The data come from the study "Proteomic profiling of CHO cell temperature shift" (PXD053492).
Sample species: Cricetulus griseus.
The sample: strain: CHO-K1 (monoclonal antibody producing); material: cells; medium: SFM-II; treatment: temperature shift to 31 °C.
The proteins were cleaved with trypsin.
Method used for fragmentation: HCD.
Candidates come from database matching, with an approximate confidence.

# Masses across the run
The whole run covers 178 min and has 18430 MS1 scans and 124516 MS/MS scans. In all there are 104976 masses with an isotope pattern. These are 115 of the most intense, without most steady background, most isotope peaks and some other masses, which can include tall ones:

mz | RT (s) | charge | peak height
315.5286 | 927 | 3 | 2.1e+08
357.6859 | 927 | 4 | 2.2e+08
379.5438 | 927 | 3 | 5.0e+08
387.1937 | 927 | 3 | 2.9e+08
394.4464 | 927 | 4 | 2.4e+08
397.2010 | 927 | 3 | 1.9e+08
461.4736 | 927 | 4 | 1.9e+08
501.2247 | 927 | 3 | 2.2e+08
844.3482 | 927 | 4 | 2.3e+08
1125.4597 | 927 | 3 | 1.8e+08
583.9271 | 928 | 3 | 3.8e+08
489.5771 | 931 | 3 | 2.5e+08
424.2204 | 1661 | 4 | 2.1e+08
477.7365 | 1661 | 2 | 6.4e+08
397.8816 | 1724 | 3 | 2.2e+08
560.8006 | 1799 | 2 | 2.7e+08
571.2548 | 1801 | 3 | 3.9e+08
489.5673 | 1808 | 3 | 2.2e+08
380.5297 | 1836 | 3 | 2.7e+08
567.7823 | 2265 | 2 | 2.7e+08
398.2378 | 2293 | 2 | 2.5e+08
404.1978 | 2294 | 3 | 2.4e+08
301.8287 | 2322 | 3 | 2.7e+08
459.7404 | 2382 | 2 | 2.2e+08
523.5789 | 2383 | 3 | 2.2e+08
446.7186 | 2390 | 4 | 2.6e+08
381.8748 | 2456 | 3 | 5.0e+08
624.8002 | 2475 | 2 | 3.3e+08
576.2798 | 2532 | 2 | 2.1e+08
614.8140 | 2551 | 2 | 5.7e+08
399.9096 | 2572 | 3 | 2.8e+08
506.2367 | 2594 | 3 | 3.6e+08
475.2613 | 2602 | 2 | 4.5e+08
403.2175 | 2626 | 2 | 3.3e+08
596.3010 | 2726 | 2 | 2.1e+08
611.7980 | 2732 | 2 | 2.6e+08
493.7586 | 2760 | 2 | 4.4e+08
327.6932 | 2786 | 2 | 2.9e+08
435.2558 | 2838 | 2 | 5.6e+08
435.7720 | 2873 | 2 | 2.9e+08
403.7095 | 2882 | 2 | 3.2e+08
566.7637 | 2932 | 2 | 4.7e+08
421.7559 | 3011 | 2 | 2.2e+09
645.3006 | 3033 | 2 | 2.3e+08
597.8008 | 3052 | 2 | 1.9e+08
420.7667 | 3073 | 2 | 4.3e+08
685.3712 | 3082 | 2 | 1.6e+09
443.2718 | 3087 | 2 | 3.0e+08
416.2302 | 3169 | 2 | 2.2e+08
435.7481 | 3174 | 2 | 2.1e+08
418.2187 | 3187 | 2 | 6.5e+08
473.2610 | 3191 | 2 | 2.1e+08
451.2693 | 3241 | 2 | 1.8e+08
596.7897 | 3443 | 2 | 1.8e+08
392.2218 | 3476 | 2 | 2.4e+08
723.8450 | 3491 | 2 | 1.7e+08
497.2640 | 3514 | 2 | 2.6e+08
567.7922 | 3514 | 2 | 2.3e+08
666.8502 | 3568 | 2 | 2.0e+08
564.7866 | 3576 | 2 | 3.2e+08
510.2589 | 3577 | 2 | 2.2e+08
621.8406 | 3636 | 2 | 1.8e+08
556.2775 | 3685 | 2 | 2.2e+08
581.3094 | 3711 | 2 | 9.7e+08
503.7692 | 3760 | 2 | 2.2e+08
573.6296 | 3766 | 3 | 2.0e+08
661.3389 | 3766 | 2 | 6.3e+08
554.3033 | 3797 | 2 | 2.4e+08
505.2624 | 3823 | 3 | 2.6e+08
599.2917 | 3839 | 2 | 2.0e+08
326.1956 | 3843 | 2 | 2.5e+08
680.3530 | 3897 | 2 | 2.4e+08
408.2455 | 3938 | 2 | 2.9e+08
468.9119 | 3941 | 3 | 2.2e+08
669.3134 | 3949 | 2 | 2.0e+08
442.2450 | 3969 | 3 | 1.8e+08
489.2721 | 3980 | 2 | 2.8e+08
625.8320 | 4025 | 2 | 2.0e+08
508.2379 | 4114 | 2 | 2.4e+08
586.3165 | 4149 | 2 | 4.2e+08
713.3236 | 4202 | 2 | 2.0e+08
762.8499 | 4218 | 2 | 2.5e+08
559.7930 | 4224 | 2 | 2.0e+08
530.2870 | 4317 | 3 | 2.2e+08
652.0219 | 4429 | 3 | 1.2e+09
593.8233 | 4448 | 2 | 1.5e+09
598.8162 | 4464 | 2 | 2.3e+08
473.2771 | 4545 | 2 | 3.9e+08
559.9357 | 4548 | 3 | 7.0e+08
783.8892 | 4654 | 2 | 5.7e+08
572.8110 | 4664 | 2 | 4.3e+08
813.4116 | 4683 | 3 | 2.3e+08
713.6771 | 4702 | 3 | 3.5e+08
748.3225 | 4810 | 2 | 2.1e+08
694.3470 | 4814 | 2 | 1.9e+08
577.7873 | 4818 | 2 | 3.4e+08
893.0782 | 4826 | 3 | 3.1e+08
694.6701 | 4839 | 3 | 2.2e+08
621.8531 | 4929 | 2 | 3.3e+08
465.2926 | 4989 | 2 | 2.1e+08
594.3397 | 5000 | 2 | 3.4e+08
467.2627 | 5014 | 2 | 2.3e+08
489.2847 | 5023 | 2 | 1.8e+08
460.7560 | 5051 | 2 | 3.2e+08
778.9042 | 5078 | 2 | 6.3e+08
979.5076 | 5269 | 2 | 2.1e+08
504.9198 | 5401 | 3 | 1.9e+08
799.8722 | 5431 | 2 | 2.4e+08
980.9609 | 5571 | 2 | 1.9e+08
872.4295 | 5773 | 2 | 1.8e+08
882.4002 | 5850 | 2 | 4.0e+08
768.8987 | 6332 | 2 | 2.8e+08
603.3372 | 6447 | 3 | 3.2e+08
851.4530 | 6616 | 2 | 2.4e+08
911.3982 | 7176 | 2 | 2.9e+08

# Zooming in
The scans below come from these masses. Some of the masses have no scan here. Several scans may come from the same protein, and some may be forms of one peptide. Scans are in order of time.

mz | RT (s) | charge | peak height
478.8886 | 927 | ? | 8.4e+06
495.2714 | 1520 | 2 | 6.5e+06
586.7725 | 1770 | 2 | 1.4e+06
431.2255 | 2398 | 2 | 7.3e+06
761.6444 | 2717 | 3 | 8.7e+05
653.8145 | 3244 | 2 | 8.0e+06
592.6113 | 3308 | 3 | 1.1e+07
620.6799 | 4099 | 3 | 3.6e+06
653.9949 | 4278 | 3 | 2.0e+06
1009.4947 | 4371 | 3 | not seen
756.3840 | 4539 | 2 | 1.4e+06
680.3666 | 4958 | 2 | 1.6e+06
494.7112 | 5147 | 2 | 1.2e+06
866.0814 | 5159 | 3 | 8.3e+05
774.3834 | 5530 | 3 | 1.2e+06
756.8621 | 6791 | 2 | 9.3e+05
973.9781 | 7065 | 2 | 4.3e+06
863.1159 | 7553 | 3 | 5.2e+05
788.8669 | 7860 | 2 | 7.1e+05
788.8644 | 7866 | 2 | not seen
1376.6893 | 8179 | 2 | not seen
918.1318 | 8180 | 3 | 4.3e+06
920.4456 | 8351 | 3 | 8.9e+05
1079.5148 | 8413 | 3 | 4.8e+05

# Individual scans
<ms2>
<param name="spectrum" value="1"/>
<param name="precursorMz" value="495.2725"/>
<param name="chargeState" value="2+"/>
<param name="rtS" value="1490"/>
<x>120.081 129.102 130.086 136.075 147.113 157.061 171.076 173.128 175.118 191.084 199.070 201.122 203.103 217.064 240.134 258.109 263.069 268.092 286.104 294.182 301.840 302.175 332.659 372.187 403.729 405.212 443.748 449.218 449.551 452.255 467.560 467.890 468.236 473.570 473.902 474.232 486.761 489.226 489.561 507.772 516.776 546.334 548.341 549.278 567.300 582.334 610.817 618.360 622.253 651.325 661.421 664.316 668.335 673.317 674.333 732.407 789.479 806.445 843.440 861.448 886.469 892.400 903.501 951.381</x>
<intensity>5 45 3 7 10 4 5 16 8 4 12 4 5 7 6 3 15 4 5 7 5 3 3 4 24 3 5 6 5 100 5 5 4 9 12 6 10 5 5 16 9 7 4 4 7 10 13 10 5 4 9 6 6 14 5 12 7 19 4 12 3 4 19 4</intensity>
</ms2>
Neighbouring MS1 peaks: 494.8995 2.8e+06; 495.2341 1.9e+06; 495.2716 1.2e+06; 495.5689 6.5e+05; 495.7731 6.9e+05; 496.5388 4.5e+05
Peak assignments: 147.113 (y(1)) | 294.182 (y(2)) | 618.360 (y(5)) | 732.407 (y(6)) | 861.448 (y(7)) | 372.187 (b(3)) | 843.440 (b(7)) | 129.102 (y(1)-H2O) | 130.086 (y(1)-NH3) | 405.212 (y(3)-NH3) | 240.134 (b(2)-H2O) | 486.761 (parent-NH3^2) | 120.081 (Imm-F)
Plausible peptides:
- KENPVQFK (90%)
Source protein: Ezrin (A0A8C2MVS7)

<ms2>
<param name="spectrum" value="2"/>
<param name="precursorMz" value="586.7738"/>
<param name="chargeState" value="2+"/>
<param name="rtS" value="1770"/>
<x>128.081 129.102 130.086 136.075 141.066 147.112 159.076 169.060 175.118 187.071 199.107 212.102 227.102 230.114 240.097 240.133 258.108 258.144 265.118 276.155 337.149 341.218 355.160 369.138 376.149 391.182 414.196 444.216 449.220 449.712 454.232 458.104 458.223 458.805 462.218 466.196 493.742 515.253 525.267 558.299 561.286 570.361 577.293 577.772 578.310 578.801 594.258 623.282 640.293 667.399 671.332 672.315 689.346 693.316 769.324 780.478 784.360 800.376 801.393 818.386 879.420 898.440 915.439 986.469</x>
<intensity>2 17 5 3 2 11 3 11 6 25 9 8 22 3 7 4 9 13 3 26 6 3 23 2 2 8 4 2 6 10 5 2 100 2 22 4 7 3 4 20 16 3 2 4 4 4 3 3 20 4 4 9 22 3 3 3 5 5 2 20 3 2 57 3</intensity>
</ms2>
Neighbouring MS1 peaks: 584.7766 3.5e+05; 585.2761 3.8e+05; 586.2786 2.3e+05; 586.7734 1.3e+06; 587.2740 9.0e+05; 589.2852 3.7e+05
Peak assignments: 147.112 (y(1)) | 276.155 (y(2)) | 391.182 (y(3)) | 462.218 (y(4)) | 561.286 (y(5)) | 689.346 (y(6)) | 818.386 (y(7)) | 915.439 (y(8)) | 458.223 (y(8)^2) | 986.469 (y(9)) | 493.742 (y(9)^2) | 187.071 (b(2)) | 258.108 (b(3)) | 355.160 (b(4)) | 129.102 (y(1)-H2O) | 130.086 (y(1)-NH3) | 258.144 (y(2)-H2O) | 671.332 (y(6)-H2O) | 672.315 (y(6)-NH3) | 800.376 (y(7)-H2O) | 449.220 (y(8)-H2O^2) | 449.712 (y(8)-NH3^2) | 169.060 (b(2)-H2O) | 240.097 (b(3)-H2O) | 337.149 (b(4)-H2O) | 466.196 (b(5)-H2O) | 693.316 (b(7)-H2O) | 159.076 (a(2)) | 230.114 (a(3)) | 577.772 (parent-H2O^2) | 199.107 (internal PE-CO) | 227.102 (internal PE) | 414.196 (internal QVAD) | 525.267 (internal PEQVA) | 640.293 (internal PEQVAD)
Plausible peptides:
- EGAPEQVADEK (99%)
Source protein: Condensin complex subunit 2 (Ncaph, A0A9J7JTW2)

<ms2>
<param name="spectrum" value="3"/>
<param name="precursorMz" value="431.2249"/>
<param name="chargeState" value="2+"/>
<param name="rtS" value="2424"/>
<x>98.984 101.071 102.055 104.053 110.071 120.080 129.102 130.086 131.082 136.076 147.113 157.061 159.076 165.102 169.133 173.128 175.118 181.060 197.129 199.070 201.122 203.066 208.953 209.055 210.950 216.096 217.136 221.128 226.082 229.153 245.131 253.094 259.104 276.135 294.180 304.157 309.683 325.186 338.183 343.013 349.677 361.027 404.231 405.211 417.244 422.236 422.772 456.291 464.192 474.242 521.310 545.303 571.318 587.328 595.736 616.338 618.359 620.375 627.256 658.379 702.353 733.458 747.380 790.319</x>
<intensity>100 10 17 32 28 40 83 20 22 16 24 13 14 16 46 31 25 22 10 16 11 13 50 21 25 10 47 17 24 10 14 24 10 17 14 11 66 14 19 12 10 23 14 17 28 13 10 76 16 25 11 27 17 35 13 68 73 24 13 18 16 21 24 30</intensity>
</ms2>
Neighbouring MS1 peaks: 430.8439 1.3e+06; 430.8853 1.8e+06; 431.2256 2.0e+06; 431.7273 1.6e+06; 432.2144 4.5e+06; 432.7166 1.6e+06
Relative to scan 1, the neutral mass is about 128.10 Da lighter. Recurring here: that scan's y(1), y(2) and y(5).
Peak assignments: 147.113 (y(1)) | 294.180 (y(2)) | 422.236 (y(3)) | 521.310 (y(4)) | 618.359 (y(5)) | 309.683 (y(5)^2) | 129.102 (y(1)-H2O) | 130.086 (y(1)-NH3) | 404.231 (y(3)-H2O) | 405.211 (y(3)-NH3) | 226.082 (b(2)-H2O) | 102.055 (a(1)) | 216.096 (a(2)) | 325.186 (internal PVQ) | 101.071 (Imm-Q) | 120.080 (Imm-F)
Plausible peptides:
- ENPVQFK (99%)
Source protein: Ezrin (A0A8C2MVS7)
Probably mixed in: IMAQIER (2+), giving 175.118 (y(1)) | 245.131 (b(2)) | 417.244 (y(3)) | 545.303 (y(4)) | 616.338 (y(5)) | 747.380 (y(6))

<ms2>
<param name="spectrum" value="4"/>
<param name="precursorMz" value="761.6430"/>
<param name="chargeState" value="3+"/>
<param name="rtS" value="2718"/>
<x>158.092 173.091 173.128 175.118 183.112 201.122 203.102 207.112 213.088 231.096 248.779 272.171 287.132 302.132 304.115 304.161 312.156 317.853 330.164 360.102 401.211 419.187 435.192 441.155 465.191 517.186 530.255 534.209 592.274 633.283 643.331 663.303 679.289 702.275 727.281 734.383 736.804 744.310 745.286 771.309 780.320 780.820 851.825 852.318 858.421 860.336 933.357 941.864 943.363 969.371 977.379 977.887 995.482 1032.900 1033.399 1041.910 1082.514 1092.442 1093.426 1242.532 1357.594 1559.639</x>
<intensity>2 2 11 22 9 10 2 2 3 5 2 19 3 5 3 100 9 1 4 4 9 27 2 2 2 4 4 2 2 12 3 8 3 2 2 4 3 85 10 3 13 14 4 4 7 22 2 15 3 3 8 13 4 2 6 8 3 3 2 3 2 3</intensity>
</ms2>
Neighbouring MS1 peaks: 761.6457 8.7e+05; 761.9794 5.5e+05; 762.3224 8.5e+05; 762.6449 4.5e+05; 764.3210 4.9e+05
Peak assignments: 175.118 (y(1)) | 272.171 (y(2)) | 401.211 (y(3)) | 530.255 (y(4)) | 643.331 (y(5)) | 858.421 (y(7)) | 995.482 (y(8)) | 1082.514 (y(9)) | 1242.532 (y(10)) | 1357.594 (y(11)) | 679.289 (y(11)^2) | 736.804 (y(12)^2) | 1559.639 (y(13)) | 780.320 (y(13)^2) | 860.336 (y(14)^2) | 977.379 (y(16)^2) | 1041.910 (y(17)^2) | 1092.442 (y(18)^2) | 201.122 (b(2)) | 330.164 (b(3)) | 941.864 (b(16)^2) | 158.092 (y(1)-NH3) | 771.309 (y(13)-H2O^2) | 851.825 (y(14)-NH3^2) | 1032.900 (y(17)-H2O^2) | 1033.399 (y(17)-NH3^2) | 183.112 (b(2)-H2O) | 312.156 (b(3)-H2O) | 933.357 (b(16)-NH3^2) | 173.128 (a(2)) | 302.132 (internal TEA) | 780.820 (y(13)^2 iso1) | 977.887 (y(16)^2 iso1)
Plausible peptides:
- VTEAYC[+57.0215]SDDC[+57.0215]SHNTIEEPR (99%)
Source protein: HMG box transcription factor BBX (Bbx, A0A9J7JPA7)

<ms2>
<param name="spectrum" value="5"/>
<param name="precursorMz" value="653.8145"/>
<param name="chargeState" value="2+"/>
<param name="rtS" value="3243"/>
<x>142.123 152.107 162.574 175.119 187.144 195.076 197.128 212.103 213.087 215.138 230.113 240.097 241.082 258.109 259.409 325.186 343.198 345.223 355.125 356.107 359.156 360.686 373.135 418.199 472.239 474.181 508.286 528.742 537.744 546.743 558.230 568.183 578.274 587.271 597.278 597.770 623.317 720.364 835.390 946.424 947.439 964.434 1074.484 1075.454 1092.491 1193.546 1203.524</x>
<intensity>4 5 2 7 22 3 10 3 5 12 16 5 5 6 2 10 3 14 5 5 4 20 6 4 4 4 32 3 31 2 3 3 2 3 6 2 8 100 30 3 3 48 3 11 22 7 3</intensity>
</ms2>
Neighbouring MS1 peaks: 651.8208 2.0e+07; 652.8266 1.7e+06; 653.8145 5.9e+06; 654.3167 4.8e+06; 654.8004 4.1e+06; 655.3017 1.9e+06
Peak assignments: 175.119 (y(1)) | 345.223 (y(3)) | 508.286 (y(4)) | 623.317 (y(5)) | 720.364 (y(6)) | 360.686 (y(6)^2) | 835.390 (y(7)) | 418.199 (y(7)^2) | 964.434 (y(8)) | 1092.491 (y(9)) | 1193.546 (y(10)) | 597.278 (y(10)^2) | 215.138 (b(2)) | 343.198 (b(3)) | 472.239 (b(4)) | 587.271 (b(5)) | 946.424 (y(8)-H2O) | 1074.484 (y(9)-H2O) | 537.744 (y(9)-H2O^2) | 197.128 (b(2)-H2O) | 325.186 (b(3)-H2O) | 187.144 (a(2)) | 212.103 (internal TQ-H2O) | 213.087 (internal DP) | 230.113 (internal TQ) | 240.097 (internal QE-H2O) | 258.109 (internal QE) | 355.125 (internal QED-H2O) | 359.156 (internal TQE) | 373.135 (internal QED) | 474.181 (internal TQED)
Plausible peptides:
- LTQEDPDYGLR (99%)
Source protein: Catalase (Cat, G3GYY6)

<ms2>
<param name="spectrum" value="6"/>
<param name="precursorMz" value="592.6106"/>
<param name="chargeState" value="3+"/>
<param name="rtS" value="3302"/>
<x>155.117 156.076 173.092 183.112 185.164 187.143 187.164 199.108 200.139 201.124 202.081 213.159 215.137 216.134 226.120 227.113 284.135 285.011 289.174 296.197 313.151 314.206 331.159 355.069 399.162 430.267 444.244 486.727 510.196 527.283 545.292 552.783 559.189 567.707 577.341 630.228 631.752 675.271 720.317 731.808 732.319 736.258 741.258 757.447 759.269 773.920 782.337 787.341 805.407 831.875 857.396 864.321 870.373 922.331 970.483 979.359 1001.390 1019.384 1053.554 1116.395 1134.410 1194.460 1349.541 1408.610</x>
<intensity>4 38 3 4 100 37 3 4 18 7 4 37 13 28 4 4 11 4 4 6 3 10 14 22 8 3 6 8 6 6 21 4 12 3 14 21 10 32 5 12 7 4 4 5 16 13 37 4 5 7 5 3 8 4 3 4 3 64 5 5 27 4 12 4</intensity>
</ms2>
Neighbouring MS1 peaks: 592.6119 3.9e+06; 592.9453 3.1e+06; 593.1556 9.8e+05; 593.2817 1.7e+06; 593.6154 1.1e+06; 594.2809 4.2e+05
Peak assignments: 156.076 (y(1)) | 227.113 (y(2)) | 284.135 (y(3)) | 399.162 (y(4)) | 559.189 (y(5)) | 630.228 (y(6)) | 759.269 (y(7)) | 922.331 (y(8)) | 1019.384 (y(9)) | 510.196 (y(9)^2) | 1134.410 (y(10)) | 567.707 (y(10)^2) | 631.752 (y(11)^2) | 1349.541 (y(12)) | 675.271 (y(12)^2) | 731.808 (y(13)^2) | 782.337 (y(14)^2) | 831.875 (y(15)^2) | 213.159 (b(2)) | 314.206 (b(3)) | 757.447 (b(7)) | 741.258 (y(7)-H2O) | 1116.395 (y(10)-H2O) | 296.197 (b(3)-H2O) | 185.164 (a(2)) | 183.112 (internal VT-H2O) | 187.143 (internal TI-CO) | 201.124 (internal VT) | 215.137 (internal TI) | 216.134 (internal SK) | 313.151 (internal SKD-H2O) | 331.159 (internal SKD) | 430.267 (internal TISK) | 444.244 (internal ISKD) | 736.258 (internal PYEAC[+57.0215]D)
Plausible peptides:
- LVTISKDPYEAC[+57.0215]DGAH (99%)
Source protein: UDP-glucose 6-dehydrogenase (LOC100770435, A0A8C2MC28)

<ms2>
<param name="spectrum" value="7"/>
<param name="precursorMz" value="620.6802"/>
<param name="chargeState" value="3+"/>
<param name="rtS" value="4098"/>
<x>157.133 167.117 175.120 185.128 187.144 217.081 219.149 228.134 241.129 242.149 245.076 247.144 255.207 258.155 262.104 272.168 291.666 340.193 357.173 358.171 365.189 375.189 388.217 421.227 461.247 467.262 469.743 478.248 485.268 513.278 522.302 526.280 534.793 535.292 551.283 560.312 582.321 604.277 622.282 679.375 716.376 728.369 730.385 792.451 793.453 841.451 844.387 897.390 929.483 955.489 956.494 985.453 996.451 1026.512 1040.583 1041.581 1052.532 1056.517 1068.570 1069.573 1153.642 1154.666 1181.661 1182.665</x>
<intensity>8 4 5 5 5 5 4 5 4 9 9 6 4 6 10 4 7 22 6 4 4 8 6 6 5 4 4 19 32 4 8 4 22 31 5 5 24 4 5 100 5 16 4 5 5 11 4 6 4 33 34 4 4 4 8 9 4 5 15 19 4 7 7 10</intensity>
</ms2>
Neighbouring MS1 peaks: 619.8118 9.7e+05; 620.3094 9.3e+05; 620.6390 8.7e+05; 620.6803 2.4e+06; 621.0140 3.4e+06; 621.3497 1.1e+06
Peak assignments: 388.217 (y(4)) | 485.268 (y(5)) | 582.321 (y(6)) | 291.666 (y(6)^2) | 679.375 (y(7)) | 340.193 (y(7)^2) | 792.451 (y(8)) | 258.155 (b(2)) | 513.278 (b(5)) | 728.369 (b(8)) | 841.451 (b(9)) | 421.227 (b(9)^2) | 955.489 (b(10)) | 478.248 (b(10)^2) | 1068.570 (b(11)) | 534.793 (b(11)^2) | 1181.661 (b(12)) | 467.262 (y(5)-H2O) | 241.129 (b(2)-NH3) | 469.743 (b(10)-NH3^2) | 526.280 (b(11)-NH3^2) | 1040.583 (a(11)) | 228.134 (internal LN) | 357.173 (internal PAST) | 956.494 (b(10) iso1) | 1041.581 (a(11) iso1) | 1069.573 (b(11) iso1)
Plausible peptides:
- TRPASTGGLNLLPPPPGSK (99%)
Source protein: Adaptin ear-binding coat-associated protein 2 (Necap2, A0A8C2MHK8)

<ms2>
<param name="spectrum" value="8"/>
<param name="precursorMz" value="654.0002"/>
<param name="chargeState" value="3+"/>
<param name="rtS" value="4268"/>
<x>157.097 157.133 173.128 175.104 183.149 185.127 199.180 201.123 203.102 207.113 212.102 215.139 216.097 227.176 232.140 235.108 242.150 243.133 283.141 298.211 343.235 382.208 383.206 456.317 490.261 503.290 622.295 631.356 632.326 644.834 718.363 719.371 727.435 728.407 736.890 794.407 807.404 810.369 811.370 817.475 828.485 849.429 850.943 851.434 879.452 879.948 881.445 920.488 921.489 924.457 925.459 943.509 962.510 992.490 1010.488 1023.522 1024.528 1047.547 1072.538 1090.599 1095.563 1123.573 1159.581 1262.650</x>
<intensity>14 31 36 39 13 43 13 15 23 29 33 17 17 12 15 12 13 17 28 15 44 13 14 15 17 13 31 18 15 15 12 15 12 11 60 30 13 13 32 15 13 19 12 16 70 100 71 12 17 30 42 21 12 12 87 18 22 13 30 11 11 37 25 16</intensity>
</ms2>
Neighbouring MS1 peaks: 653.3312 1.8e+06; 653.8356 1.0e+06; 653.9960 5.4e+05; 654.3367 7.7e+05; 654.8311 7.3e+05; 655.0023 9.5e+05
Peak assignments: 622.295 (y(6)) | 849.429 (y(8)) | 962.510 (y(9)) | 1090.599 (y(10)) | 1262.650 (y(12)) | 736.890 (y(14)^2) | 850.943 (y(17)^2) | 879.452 (y(18)^2) | 203.102 (b(2)) | 718.363 (y(7)-NH3) | 175.104 (a(2)) | 879.948 (y(18)^2 iso1)
Plausible peptides:
- TTGGGNPIGDKLNIMTAGSR (90%)
Source protein: Catalase (Cat, G3GYY6)

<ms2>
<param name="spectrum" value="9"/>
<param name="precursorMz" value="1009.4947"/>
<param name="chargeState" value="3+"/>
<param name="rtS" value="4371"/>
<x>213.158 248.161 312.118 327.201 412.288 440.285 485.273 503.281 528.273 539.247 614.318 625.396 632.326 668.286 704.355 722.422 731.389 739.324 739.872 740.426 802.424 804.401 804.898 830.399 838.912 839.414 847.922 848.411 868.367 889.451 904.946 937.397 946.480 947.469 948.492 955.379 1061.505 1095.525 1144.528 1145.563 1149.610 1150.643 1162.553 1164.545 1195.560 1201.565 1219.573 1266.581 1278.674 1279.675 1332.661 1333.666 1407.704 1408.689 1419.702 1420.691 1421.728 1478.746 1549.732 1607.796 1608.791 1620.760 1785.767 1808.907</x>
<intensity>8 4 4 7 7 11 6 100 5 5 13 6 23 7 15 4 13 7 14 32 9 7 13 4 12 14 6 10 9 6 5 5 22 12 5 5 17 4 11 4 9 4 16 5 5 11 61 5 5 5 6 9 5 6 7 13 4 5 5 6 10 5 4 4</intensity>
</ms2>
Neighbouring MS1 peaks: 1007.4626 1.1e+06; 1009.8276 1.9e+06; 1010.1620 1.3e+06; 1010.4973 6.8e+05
Peak assignments: 248.161 (y(2)) | 503.281 (y(5)) | 632.326 (y(6)) | 731.389 (y(7)) | 802.424 (y(8)) | 889.451 (y(9)) | 946.480 (y(10)) | 1061.505 (y(11)) | 1162.553 (y(12)) | 1219.573 (y(13)) | 1332.661 (y(14)) | 1419.702 (y(15)) | 213.158 (b(2)) | 327.201 (b(4)) | 440.285 (b(5)) | 625.396 (b(7)) | 740.426 (b(8)) | 1149.610 (b(12)) | 1278.674 (b(13)) | 1407.704 (b(14)) | 704.355 (b(14)^2) | 1478.746 (b(15)) | 739.872 (b(15)^2) | 1607.796 (b(16)) | 804.401 (b(16)^2) | 847.922 (b(17)^2) | 485.273 (y(5)-H2O) | 614.318 (y(6)-H2O) | 1144.528 (y(12)-H2O) | 722.422 (b(8)-H2O) | 838.912 (b(17)-H2O^2) | 839.414 (b(17)-NH3^2) | 412.288 (a(5)) | 539.247 (internal PPSQE) | 668.286 (internal PPSQEE) | 804.898 (b(16)^2 iso1) | 1279.675 (b(13) iso1) | 1333.666 (y(14) iso1) | 1608.791 (b(16) iso1)
Plausible peptides:
- VLGGLGKDPPSQEEAESLGTDGSAVEPGTTK (99%)
Source protein: Condensin complex subunit 2 (Ncaph, A0A9J7JTW2)

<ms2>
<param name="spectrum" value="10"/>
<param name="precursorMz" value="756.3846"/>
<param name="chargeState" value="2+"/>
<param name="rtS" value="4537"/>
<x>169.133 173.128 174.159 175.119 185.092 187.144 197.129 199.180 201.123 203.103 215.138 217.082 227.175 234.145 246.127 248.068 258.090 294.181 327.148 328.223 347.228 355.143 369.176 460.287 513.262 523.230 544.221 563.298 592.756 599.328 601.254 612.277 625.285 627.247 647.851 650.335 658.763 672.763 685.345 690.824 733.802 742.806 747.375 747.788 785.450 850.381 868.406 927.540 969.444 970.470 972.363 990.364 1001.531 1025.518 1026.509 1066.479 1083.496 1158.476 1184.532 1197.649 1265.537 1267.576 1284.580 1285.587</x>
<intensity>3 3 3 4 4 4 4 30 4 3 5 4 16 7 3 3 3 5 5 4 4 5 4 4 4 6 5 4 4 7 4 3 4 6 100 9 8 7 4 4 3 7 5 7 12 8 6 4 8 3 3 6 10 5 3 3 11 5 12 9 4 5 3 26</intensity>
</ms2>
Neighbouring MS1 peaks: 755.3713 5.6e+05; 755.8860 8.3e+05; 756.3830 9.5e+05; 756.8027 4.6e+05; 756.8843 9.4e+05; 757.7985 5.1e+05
Peak assignments: 234.145 (y(2)) | 347.228 (y(3)) | 563.298 (y(5)) | 650.335 (y(6)) | 868.406 (y(7)) | 969.444 (y(8)) | 1083.496 (y(9)) | 1184.532 (y(10)) | 1285.587 (y(11)) | 227.175 (b(2)) | 328.223 (b(3)) | 850.381 (y(7)-H2O) | 1066.479 (y(9)-NH3) | 1267.576 (y(11)-H2O) | 690.824 (y(12)-H2O^2) | 199.180 (a(2)) | 747.375 (parent-H2O^2)
Plausible peptides:
- ILTTNTW[+31.9898]SSELSK (90%)
Source protein: UDP-glucose 6-dehydrogenase (LOC100770435, A0A8C2MC28)

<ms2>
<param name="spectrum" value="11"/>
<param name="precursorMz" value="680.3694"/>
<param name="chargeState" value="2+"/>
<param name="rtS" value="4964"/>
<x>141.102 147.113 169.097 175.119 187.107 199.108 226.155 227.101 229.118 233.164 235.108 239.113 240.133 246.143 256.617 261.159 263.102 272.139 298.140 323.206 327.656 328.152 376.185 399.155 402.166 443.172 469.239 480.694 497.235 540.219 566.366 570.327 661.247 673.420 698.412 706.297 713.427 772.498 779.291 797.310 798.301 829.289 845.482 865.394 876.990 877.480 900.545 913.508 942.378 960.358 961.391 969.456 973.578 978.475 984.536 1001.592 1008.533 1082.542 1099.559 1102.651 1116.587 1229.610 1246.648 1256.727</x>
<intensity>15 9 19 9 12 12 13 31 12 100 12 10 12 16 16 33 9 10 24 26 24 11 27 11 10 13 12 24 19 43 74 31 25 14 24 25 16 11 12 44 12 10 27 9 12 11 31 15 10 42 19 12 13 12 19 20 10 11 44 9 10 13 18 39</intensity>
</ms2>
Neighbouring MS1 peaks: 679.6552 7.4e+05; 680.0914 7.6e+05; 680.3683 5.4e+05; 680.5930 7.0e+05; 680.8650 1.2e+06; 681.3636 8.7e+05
Peak assignments: 246.143 (y(2)) | 570.327 (y(5)) | 698.412 (y(6)) | 913.508 (y(8)) | 984.536 (y(9)) | 1099.559 (y(10)) | 1246.648 (y(11)) | 261.159 (b(2)) | 376.185 (b(3)) | 229.118 (y(2)-NH3) | 1082.542 (y(10)-NH3) | 1229.610 (y(11)-NH3) | 233.164 (a(2))
Plausible peptides:
- IFDANTKPNLNL (90%)
Source protein: UDP-glucose 6-dehydrogenase (LOC100770435, A0A8C2MC28)

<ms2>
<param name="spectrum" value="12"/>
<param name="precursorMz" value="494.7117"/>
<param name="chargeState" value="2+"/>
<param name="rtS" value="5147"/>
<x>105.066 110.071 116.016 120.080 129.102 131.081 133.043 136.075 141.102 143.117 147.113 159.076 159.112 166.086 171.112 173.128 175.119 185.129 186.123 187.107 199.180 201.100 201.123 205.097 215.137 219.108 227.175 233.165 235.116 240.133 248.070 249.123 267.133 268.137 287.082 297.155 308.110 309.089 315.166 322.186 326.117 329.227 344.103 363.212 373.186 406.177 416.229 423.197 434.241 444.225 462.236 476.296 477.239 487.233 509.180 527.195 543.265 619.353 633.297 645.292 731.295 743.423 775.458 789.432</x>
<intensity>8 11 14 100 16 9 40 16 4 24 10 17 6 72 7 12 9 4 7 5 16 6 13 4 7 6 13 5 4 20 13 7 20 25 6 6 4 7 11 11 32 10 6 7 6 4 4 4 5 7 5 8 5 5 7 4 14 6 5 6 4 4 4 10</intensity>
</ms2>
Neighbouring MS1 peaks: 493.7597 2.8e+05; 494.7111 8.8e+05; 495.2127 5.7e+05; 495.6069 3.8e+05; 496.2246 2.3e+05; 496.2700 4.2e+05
Peak assignments: 166.086 (y(1)) | 326.117 (y(2)) | 527.195 (y(5)) | 159.076 (b(2)) | 315.166 (b(4)) | 462.236 (b(5)) | 509.180 (y(5)-H2O) | 240.133 (b(3)-H2O) | 297.155 (b(4)-H2O) | 444.225 (b(5)-H2O) | 645.292 (b(8)-H2O) | 131.081 (a(2)) | 434.241 (a(5)) | 120.080 (Imm-F) | 133.043 (Imm-C(cam))
Plausible peptides:
- ASVGFGGSC[+57.0215]F (99%)
Source protein: UDP-glucose 6-dehydrogenase (LOC100770435, A0A8C2MC28)

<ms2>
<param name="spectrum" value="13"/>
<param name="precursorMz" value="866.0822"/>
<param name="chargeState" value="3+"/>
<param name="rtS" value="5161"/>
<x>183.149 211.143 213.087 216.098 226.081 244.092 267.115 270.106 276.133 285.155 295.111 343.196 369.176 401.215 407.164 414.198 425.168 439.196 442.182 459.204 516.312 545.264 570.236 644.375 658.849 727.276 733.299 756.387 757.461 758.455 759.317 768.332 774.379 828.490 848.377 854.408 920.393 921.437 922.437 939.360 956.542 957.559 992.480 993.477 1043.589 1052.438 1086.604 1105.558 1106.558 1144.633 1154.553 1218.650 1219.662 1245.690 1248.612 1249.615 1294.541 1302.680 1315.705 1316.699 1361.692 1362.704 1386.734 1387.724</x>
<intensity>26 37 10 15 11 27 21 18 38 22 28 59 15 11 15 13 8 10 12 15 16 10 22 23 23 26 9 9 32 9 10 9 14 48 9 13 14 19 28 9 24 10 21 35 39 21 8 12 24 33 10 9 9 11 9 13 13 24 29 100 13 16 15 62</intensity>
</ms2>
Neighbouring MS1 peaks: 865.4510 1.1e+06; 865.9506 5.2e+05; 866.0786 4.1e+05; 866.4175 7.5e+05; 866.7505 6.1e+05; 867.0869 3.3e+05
Peak assignments: 516.312 (y(4)) | 644.375 (y(5)) | 757.461 (y(6)) | 828.490 (y(7)) | 956.542 (y(8)) | 1043.589 (y(9)) | 1144.633 (y(10)) | 1245.690 (y(11)) | 1302.680 (y(12)) | 244.092 (b(2)) | 727.276 (b(6)) | 939.360 (b(8)) | 1052.438 (b(9)) | 1294.541 (b(12)) | 920.393 (b(18)^2) | 226.081 (b(2)-H2O) | 768.332 (b(15)-H2O^2) | 216.098 (a(2))
Plausible peptides:
- NENMHTPDIGGQGTTSQAIQDIIR (99%)
Source protein: Isocitrate dehydrogenase [NAD] subunit, mitochondrial (Idh3g, A0A8C2LZK8)

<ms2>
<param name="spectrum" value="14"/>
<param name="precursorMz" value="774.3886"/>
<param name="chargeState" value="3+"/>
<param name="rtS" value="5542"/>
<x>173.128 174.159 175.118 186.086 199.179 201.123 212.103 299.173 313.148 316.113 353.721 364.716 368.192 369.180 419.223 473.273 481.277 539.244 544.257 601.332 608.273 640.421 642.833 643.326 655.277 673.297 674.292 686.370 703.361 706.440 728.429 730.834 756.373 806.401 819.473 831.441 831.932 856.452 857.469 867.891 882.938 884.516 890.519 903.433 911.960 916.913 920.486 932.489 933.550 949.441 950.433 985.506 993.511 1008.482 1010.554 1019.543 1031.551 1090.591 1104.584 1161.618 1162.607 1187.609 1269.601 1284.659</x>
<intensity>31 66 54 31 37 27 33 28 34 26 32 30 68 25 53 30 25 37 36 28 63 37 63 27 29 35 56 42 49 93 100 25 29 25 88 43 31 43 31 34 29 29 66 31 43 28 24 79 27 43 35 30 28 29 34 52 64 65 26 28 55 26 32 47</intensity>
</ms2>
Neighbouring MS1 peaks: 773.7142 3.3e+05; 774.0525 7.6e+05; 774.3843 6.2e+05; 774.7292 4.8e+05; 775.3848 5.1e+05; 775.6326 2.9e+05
Peak assignments: 419.223 (y(4)) | 728.429 (y(7)) | 364.716 (y(7)^2) | 857.469 (y(8)) | 1187.609 (y(11)) | 1284.659 (y(12)) | 642.833 (y(12)^2) | 806.401 (y(15)^2) | 911.960 (y(17)^2) | 186.086 (b(2)) | 299.173 (b(3)) | 903.433 (y(17)-NH3^2) | 368.192 (b(4)-H2O) | 369.180 (b(4)-NH3) | 481.277 (b(5)-H2O) | 313.148 (internal PNT) | 539.244 (internal PNTPE)
Plausible peptides:
- NALSIPNTPEPAMQEPLVGSQK (90%)
Source protein: HMG box transcription factor BBX (Bbx, A0A9J7JPA7)

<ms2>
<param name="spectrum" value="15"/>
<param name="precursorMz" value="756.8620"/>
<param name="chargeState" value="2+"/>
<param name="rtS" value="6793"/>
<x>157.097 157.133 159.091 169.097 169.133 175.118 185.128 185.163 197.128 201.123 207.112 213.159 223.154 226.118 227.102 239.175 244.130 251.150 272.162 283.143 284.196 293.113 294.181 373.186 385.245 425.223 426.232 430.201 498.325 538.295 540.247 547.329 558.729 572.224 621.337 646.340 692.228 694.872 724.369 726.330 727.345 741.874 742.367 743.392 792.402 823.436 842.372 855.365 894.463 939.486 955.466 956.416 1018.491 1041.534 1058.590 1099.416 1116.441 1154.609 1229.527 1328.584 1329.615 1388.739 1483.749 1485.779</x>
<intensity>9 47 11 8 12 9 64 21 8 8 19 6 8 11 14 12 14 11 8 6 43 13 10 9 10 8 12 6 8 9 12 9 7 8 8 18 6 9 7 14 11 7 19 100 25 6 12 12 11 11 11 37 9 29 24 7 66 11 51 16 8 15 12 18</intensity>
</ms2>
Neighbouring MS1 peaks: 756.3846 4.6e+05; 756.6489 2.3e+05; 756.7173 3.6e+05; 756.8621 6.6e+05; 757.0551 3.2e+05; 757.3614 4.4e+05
Peak assignments: 294.181 (y(2)) | 425.223 (y(3)) | 540.247 (y(4)) | 726.330 (y(5)) | 855.365 (y(6)) | 956.416 (y(7)) | 1116.441 (y(8)) | 558.729 (y(8)^2) | 1229.527 (y(9)) | 1328.584 (y(10)) | 185.128 (b(2)) | 284.196 (b(3)) | 1099.416 (y(8)-NH3) | 955.466 (b(8)-H2O) | 157.133 (a(2)) | 159.091 (Imm-W)
Plausible peptides:
- ALVIC[+57.0215]TEWDMFK (99%)
Source protein: UDP-glucose 6-dehydrogenase (LOC100770435, A0A8C2MC28)

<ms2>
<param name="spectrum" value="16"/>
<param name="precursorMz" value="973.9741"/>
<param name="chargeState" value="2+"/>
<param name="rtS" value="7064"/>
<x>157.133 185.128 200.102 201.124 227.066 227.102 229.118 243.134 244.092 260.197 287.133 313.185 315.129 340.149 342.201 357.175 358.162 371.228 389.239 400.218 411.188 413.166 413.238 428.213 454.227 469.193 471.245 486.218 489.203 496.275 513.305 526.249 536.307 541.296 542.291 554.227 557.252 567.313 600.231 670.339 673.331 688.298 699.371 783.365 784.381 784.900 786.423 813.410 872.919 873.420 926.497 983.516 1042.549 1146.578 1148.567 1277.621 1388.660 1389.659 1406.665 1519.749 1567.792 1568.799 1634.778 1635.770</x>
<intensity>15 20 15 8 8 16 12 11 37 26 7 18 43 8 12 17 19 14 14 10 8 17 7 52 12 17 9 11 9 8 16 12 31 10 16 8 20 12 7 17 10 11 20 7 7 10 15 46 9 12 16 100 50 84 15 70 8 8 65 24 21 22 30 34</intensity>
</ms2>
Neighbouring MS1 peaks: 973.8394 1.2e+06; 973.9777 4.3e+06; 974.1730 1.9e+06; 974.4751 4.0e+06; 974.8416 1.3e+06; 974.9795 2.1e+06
Peak assignments: 260.197 (y(2)) | 389.239 (y(3)) | 536.307 (y(4)) | 699.371 (y(5)) | 813.410 (y(6)) | 926.497 (y(7)) | 983.516 (y(8)) | 1146.578 (y(9)) | 1277.621 (y(10)) | 1406.665 (y(11)) | 1519.749 (y(12)) | 1634.778 (y(13)) | 185.128 (b(2)) | 313.185 (b(3)) | 428.213 (b(4)) | 541.296 (b(5)) | 670.339 (b(6)) | 371.228 (y(3)-H2O) | 1388.660 (y(11)-H2O) | 872.919 (y(14)-H2O^2) | 411.188 (b(4)-NH3) | 783.365 (b(7)-H2O) | 157.133 (a(2)) | 400.218 (a(4)) | 513.305 (a(5)) | 200.102 (internal AQ) | 201.124 (internal DL-CO) | 229.118 (internal DL) | 243.134 (internal LE) | 244.092 (internal QD) | 315.129 (internal AQD) | 340.149 (internal DLE-H2O) | 357.175 (internal QDL) | 358.162 (internal DLE) | 486.218 (internal QDLE) | 489.203 (internal DLEM) | 554.227 (internal NYFE) | 873.420 (y(14)-H2O^2 iso1) | 1389.659 (y(11)-H2O iso1) | 1635.770 (y(13) iso1)
Plausible peptides:
- IAQDLEMYGINYFEIK (99%)
Source protein: Ezrin (A0A8C2MVS7)

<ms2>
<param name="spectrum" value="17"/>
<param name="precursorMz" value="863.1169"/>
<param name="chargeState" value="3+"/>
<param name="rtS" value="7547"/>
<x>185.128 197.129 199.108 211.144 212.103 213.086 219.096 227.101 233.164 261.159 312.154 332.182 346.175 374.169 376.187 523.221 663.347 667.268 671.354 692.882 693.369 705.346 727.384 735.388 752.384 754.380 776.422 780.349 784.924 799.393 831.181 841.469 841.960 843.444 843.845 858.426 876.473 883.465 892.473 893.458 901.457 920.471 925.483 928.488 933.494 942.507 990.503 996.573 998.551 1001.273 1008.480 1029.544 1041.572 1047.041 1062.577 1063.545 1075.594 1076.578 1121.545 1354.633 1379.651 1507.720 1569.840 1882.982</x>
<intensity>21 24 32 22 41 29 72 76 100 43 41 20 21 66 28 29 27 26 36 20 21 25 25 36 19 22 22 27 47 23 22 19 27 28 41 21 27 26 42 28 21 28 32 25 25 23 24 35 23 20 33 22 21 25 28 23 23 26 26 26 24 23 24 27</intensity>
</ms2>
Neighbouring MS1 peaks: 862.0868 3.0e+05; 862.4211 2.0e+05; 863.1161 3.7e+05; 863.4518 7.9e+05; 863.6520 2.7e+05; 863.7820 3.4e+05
Peak assignments: 219.096 (y(2)) | 332.182 (y(3)) | 705.346 (y(6)) | 261.159 (b(2)) | 376.187 (b(3)) | 671.354 (b(12)^2) | 735.388 (b(13)^2) | 784.924 (b(14)^2) | 841.469 (b(15)^2) | 1882.982 (b(17)) | 1569.840 (y(14)-NH3) | 776.422 (b(14)-NH3^2) | 876.473 (b(16)-NH3^2) | 933.494 (b(17)-NH3^2) | 233.164 (a(2)) | 374.169 (internal PEF)
Plausible peptides:
- IFDANTKPNLNLQVLSNPEFLAE (90%)
Source protein: UDP-glucose 6-dehydrogenase (LOC100770435, A0A8C2MC28)

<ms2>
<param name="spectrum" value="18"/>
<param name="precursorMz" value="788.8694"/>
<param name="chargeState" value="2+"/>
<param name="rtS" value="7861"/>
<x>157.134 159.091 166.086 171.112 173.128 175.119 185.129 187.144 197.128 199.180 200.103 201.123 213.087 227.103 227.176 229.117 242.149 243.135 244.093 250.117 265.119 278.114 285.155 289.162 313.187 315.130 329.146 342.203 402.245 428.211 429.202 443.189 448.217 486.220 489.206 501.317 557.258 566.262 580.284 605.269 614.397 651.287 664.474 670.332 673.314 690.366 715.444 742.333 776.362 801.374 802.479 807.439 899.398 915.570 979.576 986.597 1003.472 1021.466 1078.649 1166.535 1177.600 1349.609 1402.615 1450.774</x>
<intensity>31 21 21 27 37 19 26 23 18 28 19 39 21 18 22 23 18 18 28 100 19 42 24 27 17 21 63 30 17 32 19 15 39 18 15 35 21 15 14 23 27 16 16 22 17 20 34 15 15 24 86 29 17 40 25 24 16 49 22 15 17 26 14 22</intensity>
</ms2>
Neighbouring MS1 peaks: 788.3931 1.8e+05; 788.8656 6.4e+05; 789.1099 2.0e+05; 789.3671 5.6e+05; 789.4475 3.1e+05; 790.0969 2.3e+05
Relative to scan 16, this peptide measures about 370.21 Da lighter. Recurring here: that scan's b(2), b(3), b(4) and b(6). Moved by the same mass: scan 16's y(6) to 443.189 (y(3) here), y(9) to 776.362 (y(6) here).
Peak assignments: 166.086 (y(1)) | 329.146 (y(2)) | 443.189 (y(3)) | 776.362 (y(6)) | 185.129 (b(2)) | 313.187 (b(3)) | 428.211 (b(4)) | 670.332 (b(6)) | 801.374 (b(7)) | 1021.466 (b(9)) | 1003.472 (b(9)-H2O) | 157.134 (a(2))
Plausible peptides:
- IAQDLEMYGINYF (99%)
Source protein: Ezrin (A0A8C2MVS7)

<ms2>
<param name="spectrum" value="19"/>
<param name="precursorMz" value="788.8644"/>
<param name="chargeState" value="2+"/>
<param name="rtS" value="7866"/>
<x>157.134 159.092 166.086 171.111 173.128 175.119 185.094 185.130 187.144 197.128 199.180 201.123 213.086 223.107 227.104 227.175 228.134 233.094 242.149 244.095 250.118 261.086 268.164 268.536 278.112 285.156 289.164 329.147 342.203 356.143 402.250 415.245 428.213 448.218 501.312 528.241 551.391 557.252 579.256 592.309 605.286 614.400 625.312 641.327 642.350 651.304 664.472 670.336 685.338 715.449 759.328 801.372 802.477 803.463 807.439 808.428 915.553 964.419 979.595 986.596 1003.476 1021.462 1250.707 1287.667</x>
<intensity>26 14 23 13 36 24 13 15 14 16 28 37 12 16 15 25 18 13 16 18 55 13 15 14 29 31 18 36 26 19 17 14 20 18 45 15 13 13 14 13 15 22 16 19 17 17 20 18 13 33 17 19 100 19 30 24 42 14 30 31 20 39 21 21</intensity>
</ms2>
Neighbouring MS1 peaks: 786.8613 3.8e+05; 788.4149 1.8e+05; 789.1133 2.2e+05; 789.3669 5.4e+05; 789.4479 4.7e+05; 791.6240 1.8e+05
Same precursor as scan 18 and at about the same time. Recurring here: that scan's b(2), b(4), b(6), b(7), b(9), y(1) and y(2).
Peak assignments: 166.086 (y(1)) | 329.147 (y(2)) | 185.130 (b(2)) | 428.213 (b(4)) | 670.336 (b(6)) | 801.372 (b(7)) | 1021.462 (b(9)) | 759.328 (y(6)-NH3) | 157.134 (a(2))
Plausible peptides:
- IAQDLEMYGINYF (85%)
Source protein: Ezrin (A0A8C2MVS7)

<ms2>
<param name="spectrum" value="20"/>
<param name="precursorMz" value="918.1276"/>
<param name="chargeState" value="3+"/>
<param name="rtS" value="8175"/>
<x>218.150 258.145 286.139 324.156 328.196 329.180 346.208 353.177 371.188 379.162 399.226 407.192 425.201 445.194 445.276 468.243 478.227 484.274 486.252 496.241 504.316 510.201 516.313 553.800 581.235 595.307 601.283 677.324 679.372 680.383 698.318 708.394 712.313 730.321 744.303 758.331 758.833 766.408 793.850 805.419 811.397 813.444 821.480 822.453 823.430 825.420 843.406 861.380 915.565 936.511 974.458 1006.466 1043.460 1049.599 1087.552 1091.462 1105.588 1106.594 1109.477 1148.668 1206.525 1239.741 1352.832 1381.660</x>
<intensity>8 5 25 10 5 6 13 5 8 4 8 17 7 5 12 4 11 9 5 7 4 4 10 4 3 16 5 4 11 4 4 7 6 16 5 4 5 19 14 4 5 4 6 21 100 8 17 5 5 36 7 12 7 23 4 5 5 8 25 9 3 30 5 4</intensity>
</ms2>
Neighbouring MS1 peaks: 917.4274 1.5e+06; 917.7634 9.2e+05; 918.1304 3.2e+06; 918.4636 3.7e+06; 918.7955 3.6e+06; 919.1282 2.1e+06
Peak assignments: 218.150 (y(2)) | 346.208 (y(3)) | 445.276 (y(4)) | 516.313 (y(5)) | 679.372 (y(6)) | 766.408 (y(7)) | 823.430 (y(8)) | 936.511 (y(9)) | 1049.599 (y(10)) | 1148.668 (y(11)) | 822.453 (y(16)^2) | 286.139 (b(3)) | 399.226 (b(4)) | 486.252 (b(5)) | 601.283 (b(6)) | 730.321 (b(7)) | 843.406 (b(8)) | 1006.466 (b(9)) | 1109.477 (b(10)) | 1206.525 (b(11)) | 328.196 (y(3)-H2O) | 329.180 (y(3)-NH3) | 805.419 (y(8)-H2O) | 813.444 (y(16)-H2O^2) | 468.243 (b(5)-H2O) | 712.313 (b(7)-H2O) | 1091.462 (b(10)-H2O) | 258.145 (a(3)) | 324.156 (internal PPE) | 379.162 (internal GSYA) | 425.201 (internal PPET) | 445.194 (internal LSDE) | 496.241 (internal PPETA) | 595.307 (internal PPETAV)
Plausible peptides:
- DGILSDEIYCPPETAVLLGSYAVQAK (99%)
Source protein: Ezrin (A0A8C2MVS7)

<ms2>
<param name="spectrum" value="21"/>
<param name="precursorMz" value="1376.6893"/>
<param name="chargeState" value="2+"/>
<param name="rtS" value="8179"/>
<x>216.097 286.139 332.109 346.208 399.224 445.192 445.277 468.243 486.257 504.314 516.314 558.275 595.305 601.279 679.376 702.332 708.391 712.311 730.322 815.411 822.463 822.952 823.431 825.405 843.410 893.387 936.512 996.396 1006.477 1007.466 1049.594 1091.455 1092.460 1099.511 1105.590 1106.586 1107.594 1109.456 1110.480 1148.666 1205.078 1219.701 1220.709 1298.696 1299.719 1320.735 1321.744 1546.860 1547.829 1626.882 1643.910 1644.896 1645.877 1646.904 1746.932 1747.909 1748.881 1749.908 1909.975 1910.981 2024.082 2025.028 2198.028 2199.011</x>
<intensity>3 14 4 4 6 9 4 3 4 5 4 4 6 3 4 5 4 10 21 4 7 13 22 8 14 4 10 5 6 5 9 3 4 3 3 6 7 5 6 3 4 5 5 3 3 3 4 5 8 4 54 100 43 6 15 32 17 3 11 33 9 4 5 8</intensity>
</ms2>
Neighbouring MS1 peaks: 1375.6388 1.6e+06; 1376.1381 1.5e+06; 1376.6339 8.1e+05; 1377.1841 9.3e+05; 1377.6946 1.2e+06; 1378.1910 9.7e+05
The same neutral mass as scan 20, in a different charge state and at about the same time. The peaks in common include scan 20's y(4), y(5), y(6), y(8), y(9), y(10), y(11) and y(16)^2.
Peak assignments: 346.208 (y(3)) | 445.277 (y(4)) | 516.314 (y(5)) | 679.376 (y(6)) | 823.431 (y(8)) | 936.512 (y(9)) | 1049.594 (y(10)) | 1148.666 (y(11)) | 1219.701 (y(12)) | 1320.735 (y(13)) | 1546.860 (y(15)) | 1643.910 (y(16)) | 822.463 (y(16)^2) | 1746.932 (y(17)) | 1909.975 (y(18)) | 286.139 (b(3)) | 399.224 (b(4)) | 486.257 (b(5)) | 601.279 (b(6)) | 730.322 (b(7)) | 843.410 (b(8)) | 1006.477 (b(9)) | 1626.882 (y(16)-NH3) | 468.243 (b(5)-H2O) | 712.311 (b(7)-H2O) | 825.405 (b(8)-H2O) | 1091.455 (b(10)-H2O) | 702.332 (a(7)) | 815.411 (a(8)) | 332.109 (internal SDE) | 445.192 (internal LSDE) | 595.305 (internal PPETAV) | 1092.460 (b(10)-H2O iso1) | 1220.709 (y(12) iso1) | 1321.744 (y(13) iso1)
Plausible peptides:
- DGILSDEIYCPPETAVLLGSYAVQAK (99%)
Source protein: Ezrin (A0A8C2MVS7)

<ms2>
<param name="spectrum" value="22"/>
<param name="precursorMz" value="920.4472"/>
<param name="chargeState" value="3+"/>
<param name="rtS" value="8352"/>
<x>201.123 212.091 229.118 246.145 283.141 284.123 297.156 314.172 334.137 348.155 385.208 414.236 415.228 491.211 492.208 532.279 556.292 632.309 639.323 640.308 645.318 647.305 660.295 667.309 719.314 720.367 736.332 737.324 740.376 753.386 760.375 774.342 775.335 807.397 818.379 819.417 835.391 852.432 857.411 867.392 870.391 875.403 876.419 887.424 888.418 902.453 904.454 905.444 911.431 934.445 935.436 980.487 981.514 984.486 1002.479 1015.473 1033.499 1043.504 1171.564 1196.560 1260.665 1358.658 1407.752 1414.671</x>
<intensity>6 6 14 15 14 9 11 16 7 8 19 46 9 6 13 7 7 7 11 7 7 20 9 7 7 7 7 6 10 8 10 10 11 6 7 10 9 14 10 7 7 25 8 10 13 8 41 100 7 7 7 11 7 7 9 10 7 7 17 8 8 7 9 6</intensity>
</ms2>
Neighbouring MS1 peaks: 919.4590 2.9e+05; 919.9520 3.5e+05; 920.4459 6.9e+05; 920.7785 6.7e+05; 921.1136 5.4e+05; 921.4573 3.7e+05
Peak assignments: 246.145 (y(2)) | 414.236 (y(4)) | 645.318 (y(7)) | 905.444 (y(9)) | 1033.499 (y(10)) | 314.172 (b(3)) | 385.208 (b(4)) | 532.279 (b(5)) | 647.305 (b(6)) | 1043.504 (b(10)) | 1171.564 (b(11)) | 1414.671 (b(13)) | 229.118 (y(2)-NH3) | 887.424 (y(9)-H2O) | 888.418 (y(9)-NH3) | 1015.473 (y(10)-H2O) | 857.411 (b(8)-H2O) | 283.141 (internal PAN) | 284.123 (internal DPA) | 297.156 (internal PAQ) | 348.155 (internal EAF) | 492.208 (internal PYSGS) | 639.323 (internal PAQWGV)
Plausible peptides:
- ALEAFDLDPAQWGVNVQPYSGSPANL (99%)
Source protein: Serine hydroxymethyltransferase (Shmt2, G3HW36)

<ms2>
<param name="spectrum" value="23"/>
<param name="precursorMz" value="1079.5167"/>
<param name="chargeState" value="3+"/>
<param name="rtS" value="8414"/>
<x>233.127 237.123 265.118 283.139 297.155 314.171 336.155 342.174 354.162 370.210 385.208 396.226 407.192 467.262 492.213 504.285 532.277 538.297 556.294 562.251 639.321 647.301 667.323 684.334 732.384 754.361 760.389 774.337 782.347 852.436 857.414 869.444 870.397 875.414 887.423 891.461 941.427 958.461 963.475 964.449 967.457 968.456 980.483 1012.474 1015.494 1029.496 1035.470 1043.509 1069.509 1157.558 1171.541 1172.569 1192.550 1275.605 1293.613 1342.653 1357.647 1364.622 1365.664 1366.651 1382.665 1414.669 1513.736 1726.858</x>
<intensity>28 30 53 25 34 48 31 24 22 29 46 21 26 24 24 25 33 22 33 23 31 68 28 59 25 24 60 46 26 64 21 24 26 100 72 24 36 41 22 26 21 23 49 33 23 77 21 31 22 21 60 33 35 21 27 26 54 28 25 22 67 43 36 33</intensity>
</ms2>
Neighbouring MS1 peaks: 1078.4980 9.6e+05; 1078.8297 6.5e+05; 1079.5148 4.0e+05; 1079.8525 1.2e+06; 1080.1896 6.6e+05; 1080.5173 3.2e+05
Relative to scan 22, this peptide measures about 477.21 Da heavier. Shared peaks include that scan's b(3), b(4), b(5), b(6), b(10) and b(13). Moved by the same mass: that scan's y(4) to 891.461 (y(9) here), y(9) to 1382.665 (y(14) here).
Peak assignments: 354.162 (y(3)) | 891.461 (y(9)) | 1382.665 (y(14)) | 314.171 (b(3)) | 385.208 (b(4)) | 532.277 (b(5)) | 647.301 (b(6)) | 760.389 (b(7)) | 875.414 (b(8)) | 1043.509 (b(10)) | 1357.647 (b(12)) | 1414.669 (b(13)) | 1513.736 (b(14)) | 1726.858 (b(16)) | 336.155 (y(3)-H2O) | 407.192 (y(4)-H2O) | 857.414 (b(8)-H2O) | 504.285 (a(5)) | 283.139 (internal PAN) | 297.155 (internal PAQ) | 370.210 (internal GVNV) | 396.226 (internal PANL) | 467.262 (internal PANLA) | 492.213 (internal PYSGS) | 538.297 (internal PANLAA)
Plausible peptides:
- ALEAFDLDPAQWGVNVQPYSGSPANLAAYTA (99%)
Source protein: Serine hydroxymethyltransferase (Shmt2, G3HW36)

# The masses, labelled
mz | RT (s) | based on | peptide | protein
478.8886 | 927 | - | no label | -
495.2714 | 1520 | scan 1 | KENPVQFK | Ezrin (A0A8C2MVS7)
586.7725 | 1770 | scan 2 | EGAPEQVADEK | Ncaph
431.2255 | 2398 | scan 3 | ENPVQFK | Ezrin (A0A8C2MVS7)
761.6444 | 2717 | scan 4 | VTEAYC[+57.0215]SDDC[+57.0215]SHNTIEEPR | Bbx
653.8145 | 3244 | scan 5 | LTQEDPDYGLR | Cat
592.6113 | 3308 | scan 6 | LVTISKDPYEAC[+57.0215]DGAH | UDP-glucose 6-dehydrogenase (A0A8C2MC28)
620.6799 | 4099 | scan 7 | TRPASTGGLNLLPPPPGSK | Necap2
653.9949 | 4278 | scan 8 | TTGGGNPIGDKLNIMTAGSR | Cat
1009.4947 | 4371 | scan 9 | VLGGLGKDPPSQEEAESLGTDGSAVEPGTTK | Ncaph
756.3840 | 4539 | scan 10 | ILTTNTW[+31.9898]SSELSK | UDP-glucose 6-dehydrogenase (A0A8C2MC28)
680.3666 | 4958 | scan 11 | IFDANTKPNLNL | UDP-glucose 6-dehydrogenase (A0A8C2MC28)
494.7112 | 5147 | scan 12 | ASVGFGGSC[+57.0215]F | UDP-glucose 6-dehydrogenase (A0A8C2MC28)
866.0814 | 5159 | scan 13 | NENMHTPDIGGQGTTSQAIQDIIR | Idh3g
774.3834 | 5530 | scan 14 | NALSIPNTPEPAMQEPLVGSQK | Bbx
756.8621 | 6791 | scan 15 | ALVIC[+57.0215]TEWDMFK | UDP-glucose 6-dehydrogenase (A0A8C2MC28)
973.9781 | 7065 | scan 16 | IAQDLEMYGINYFEIK | Ezrin (A0A8C2MVS7)
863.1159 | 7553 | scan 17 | IFDANTKPNLNLQVLSNPEFLAE | UDP-glucose 6-dehydrogenase (A0A8C2MC28)
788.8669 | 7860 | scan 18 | IAQDLEMYGINYF | Ezrin (A0A8C2MVS7)
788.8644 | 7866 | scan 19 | IAQDLEMYGINYF | Ezrin (A0A8C2MVS7)
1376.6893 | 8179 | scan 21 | DGILSDEIYCPPETAVLLGSYAVQAK | Ezrin (A0A8C2MVS7)
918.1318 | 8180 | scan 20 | DGILSDEIYCPPETAVLLGSYAVQAK | Ezrin (A0A8C2MVS7)
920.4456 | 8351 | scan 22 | ALEAFDLDPAQWGVNVQPYSGSPANL | Shmt2
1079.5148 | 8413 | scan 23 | ALEAFDLDPAQWGVNVQPYSGSPANLAAYTA | Shmt2

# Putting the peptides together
- Scans 1, 3, 16, 18, 19, 20 and 21: 5 peptides of Ezrin (A0A8C2MVS7). These scans cover residues 77-84, 113-138 and 199-214 of its 591 residues.
- Scans 2 and 9: 2 peptides of Condensin complex subunit 2 (Ncaph, A0A9J7JTW2). These scans cover residues 173-203 and 668-678 of its 734 residues.
- Scans 4 and 14: 2 peptides of HMG box transcription factor BBX (Bbx, A0A9J7JPA7). These scans cover residues 800-821 and 862-880 of its 937 residues.
- Scans 5 and 8: 2 peptides of Catalase (Cat, G3GYY6). These scans cover residues 56-75 and 281-291 of its 555 residues.
- Scans 6, 10, 11, 12, 15 and 17: 6 peptides of UDP-glucose 6-dehydrogenase (LOC100770435, A0A8C2MC28). These scans cover residues 143-165, 208-220, 268-277 and 394-421 of its 493 residues.
- Scans 22 and 23: 2 peptides of Serine hydroxymethyltransferase (Shmt2, G3HW36). These scans cover residues 123-153 of its 504 residues.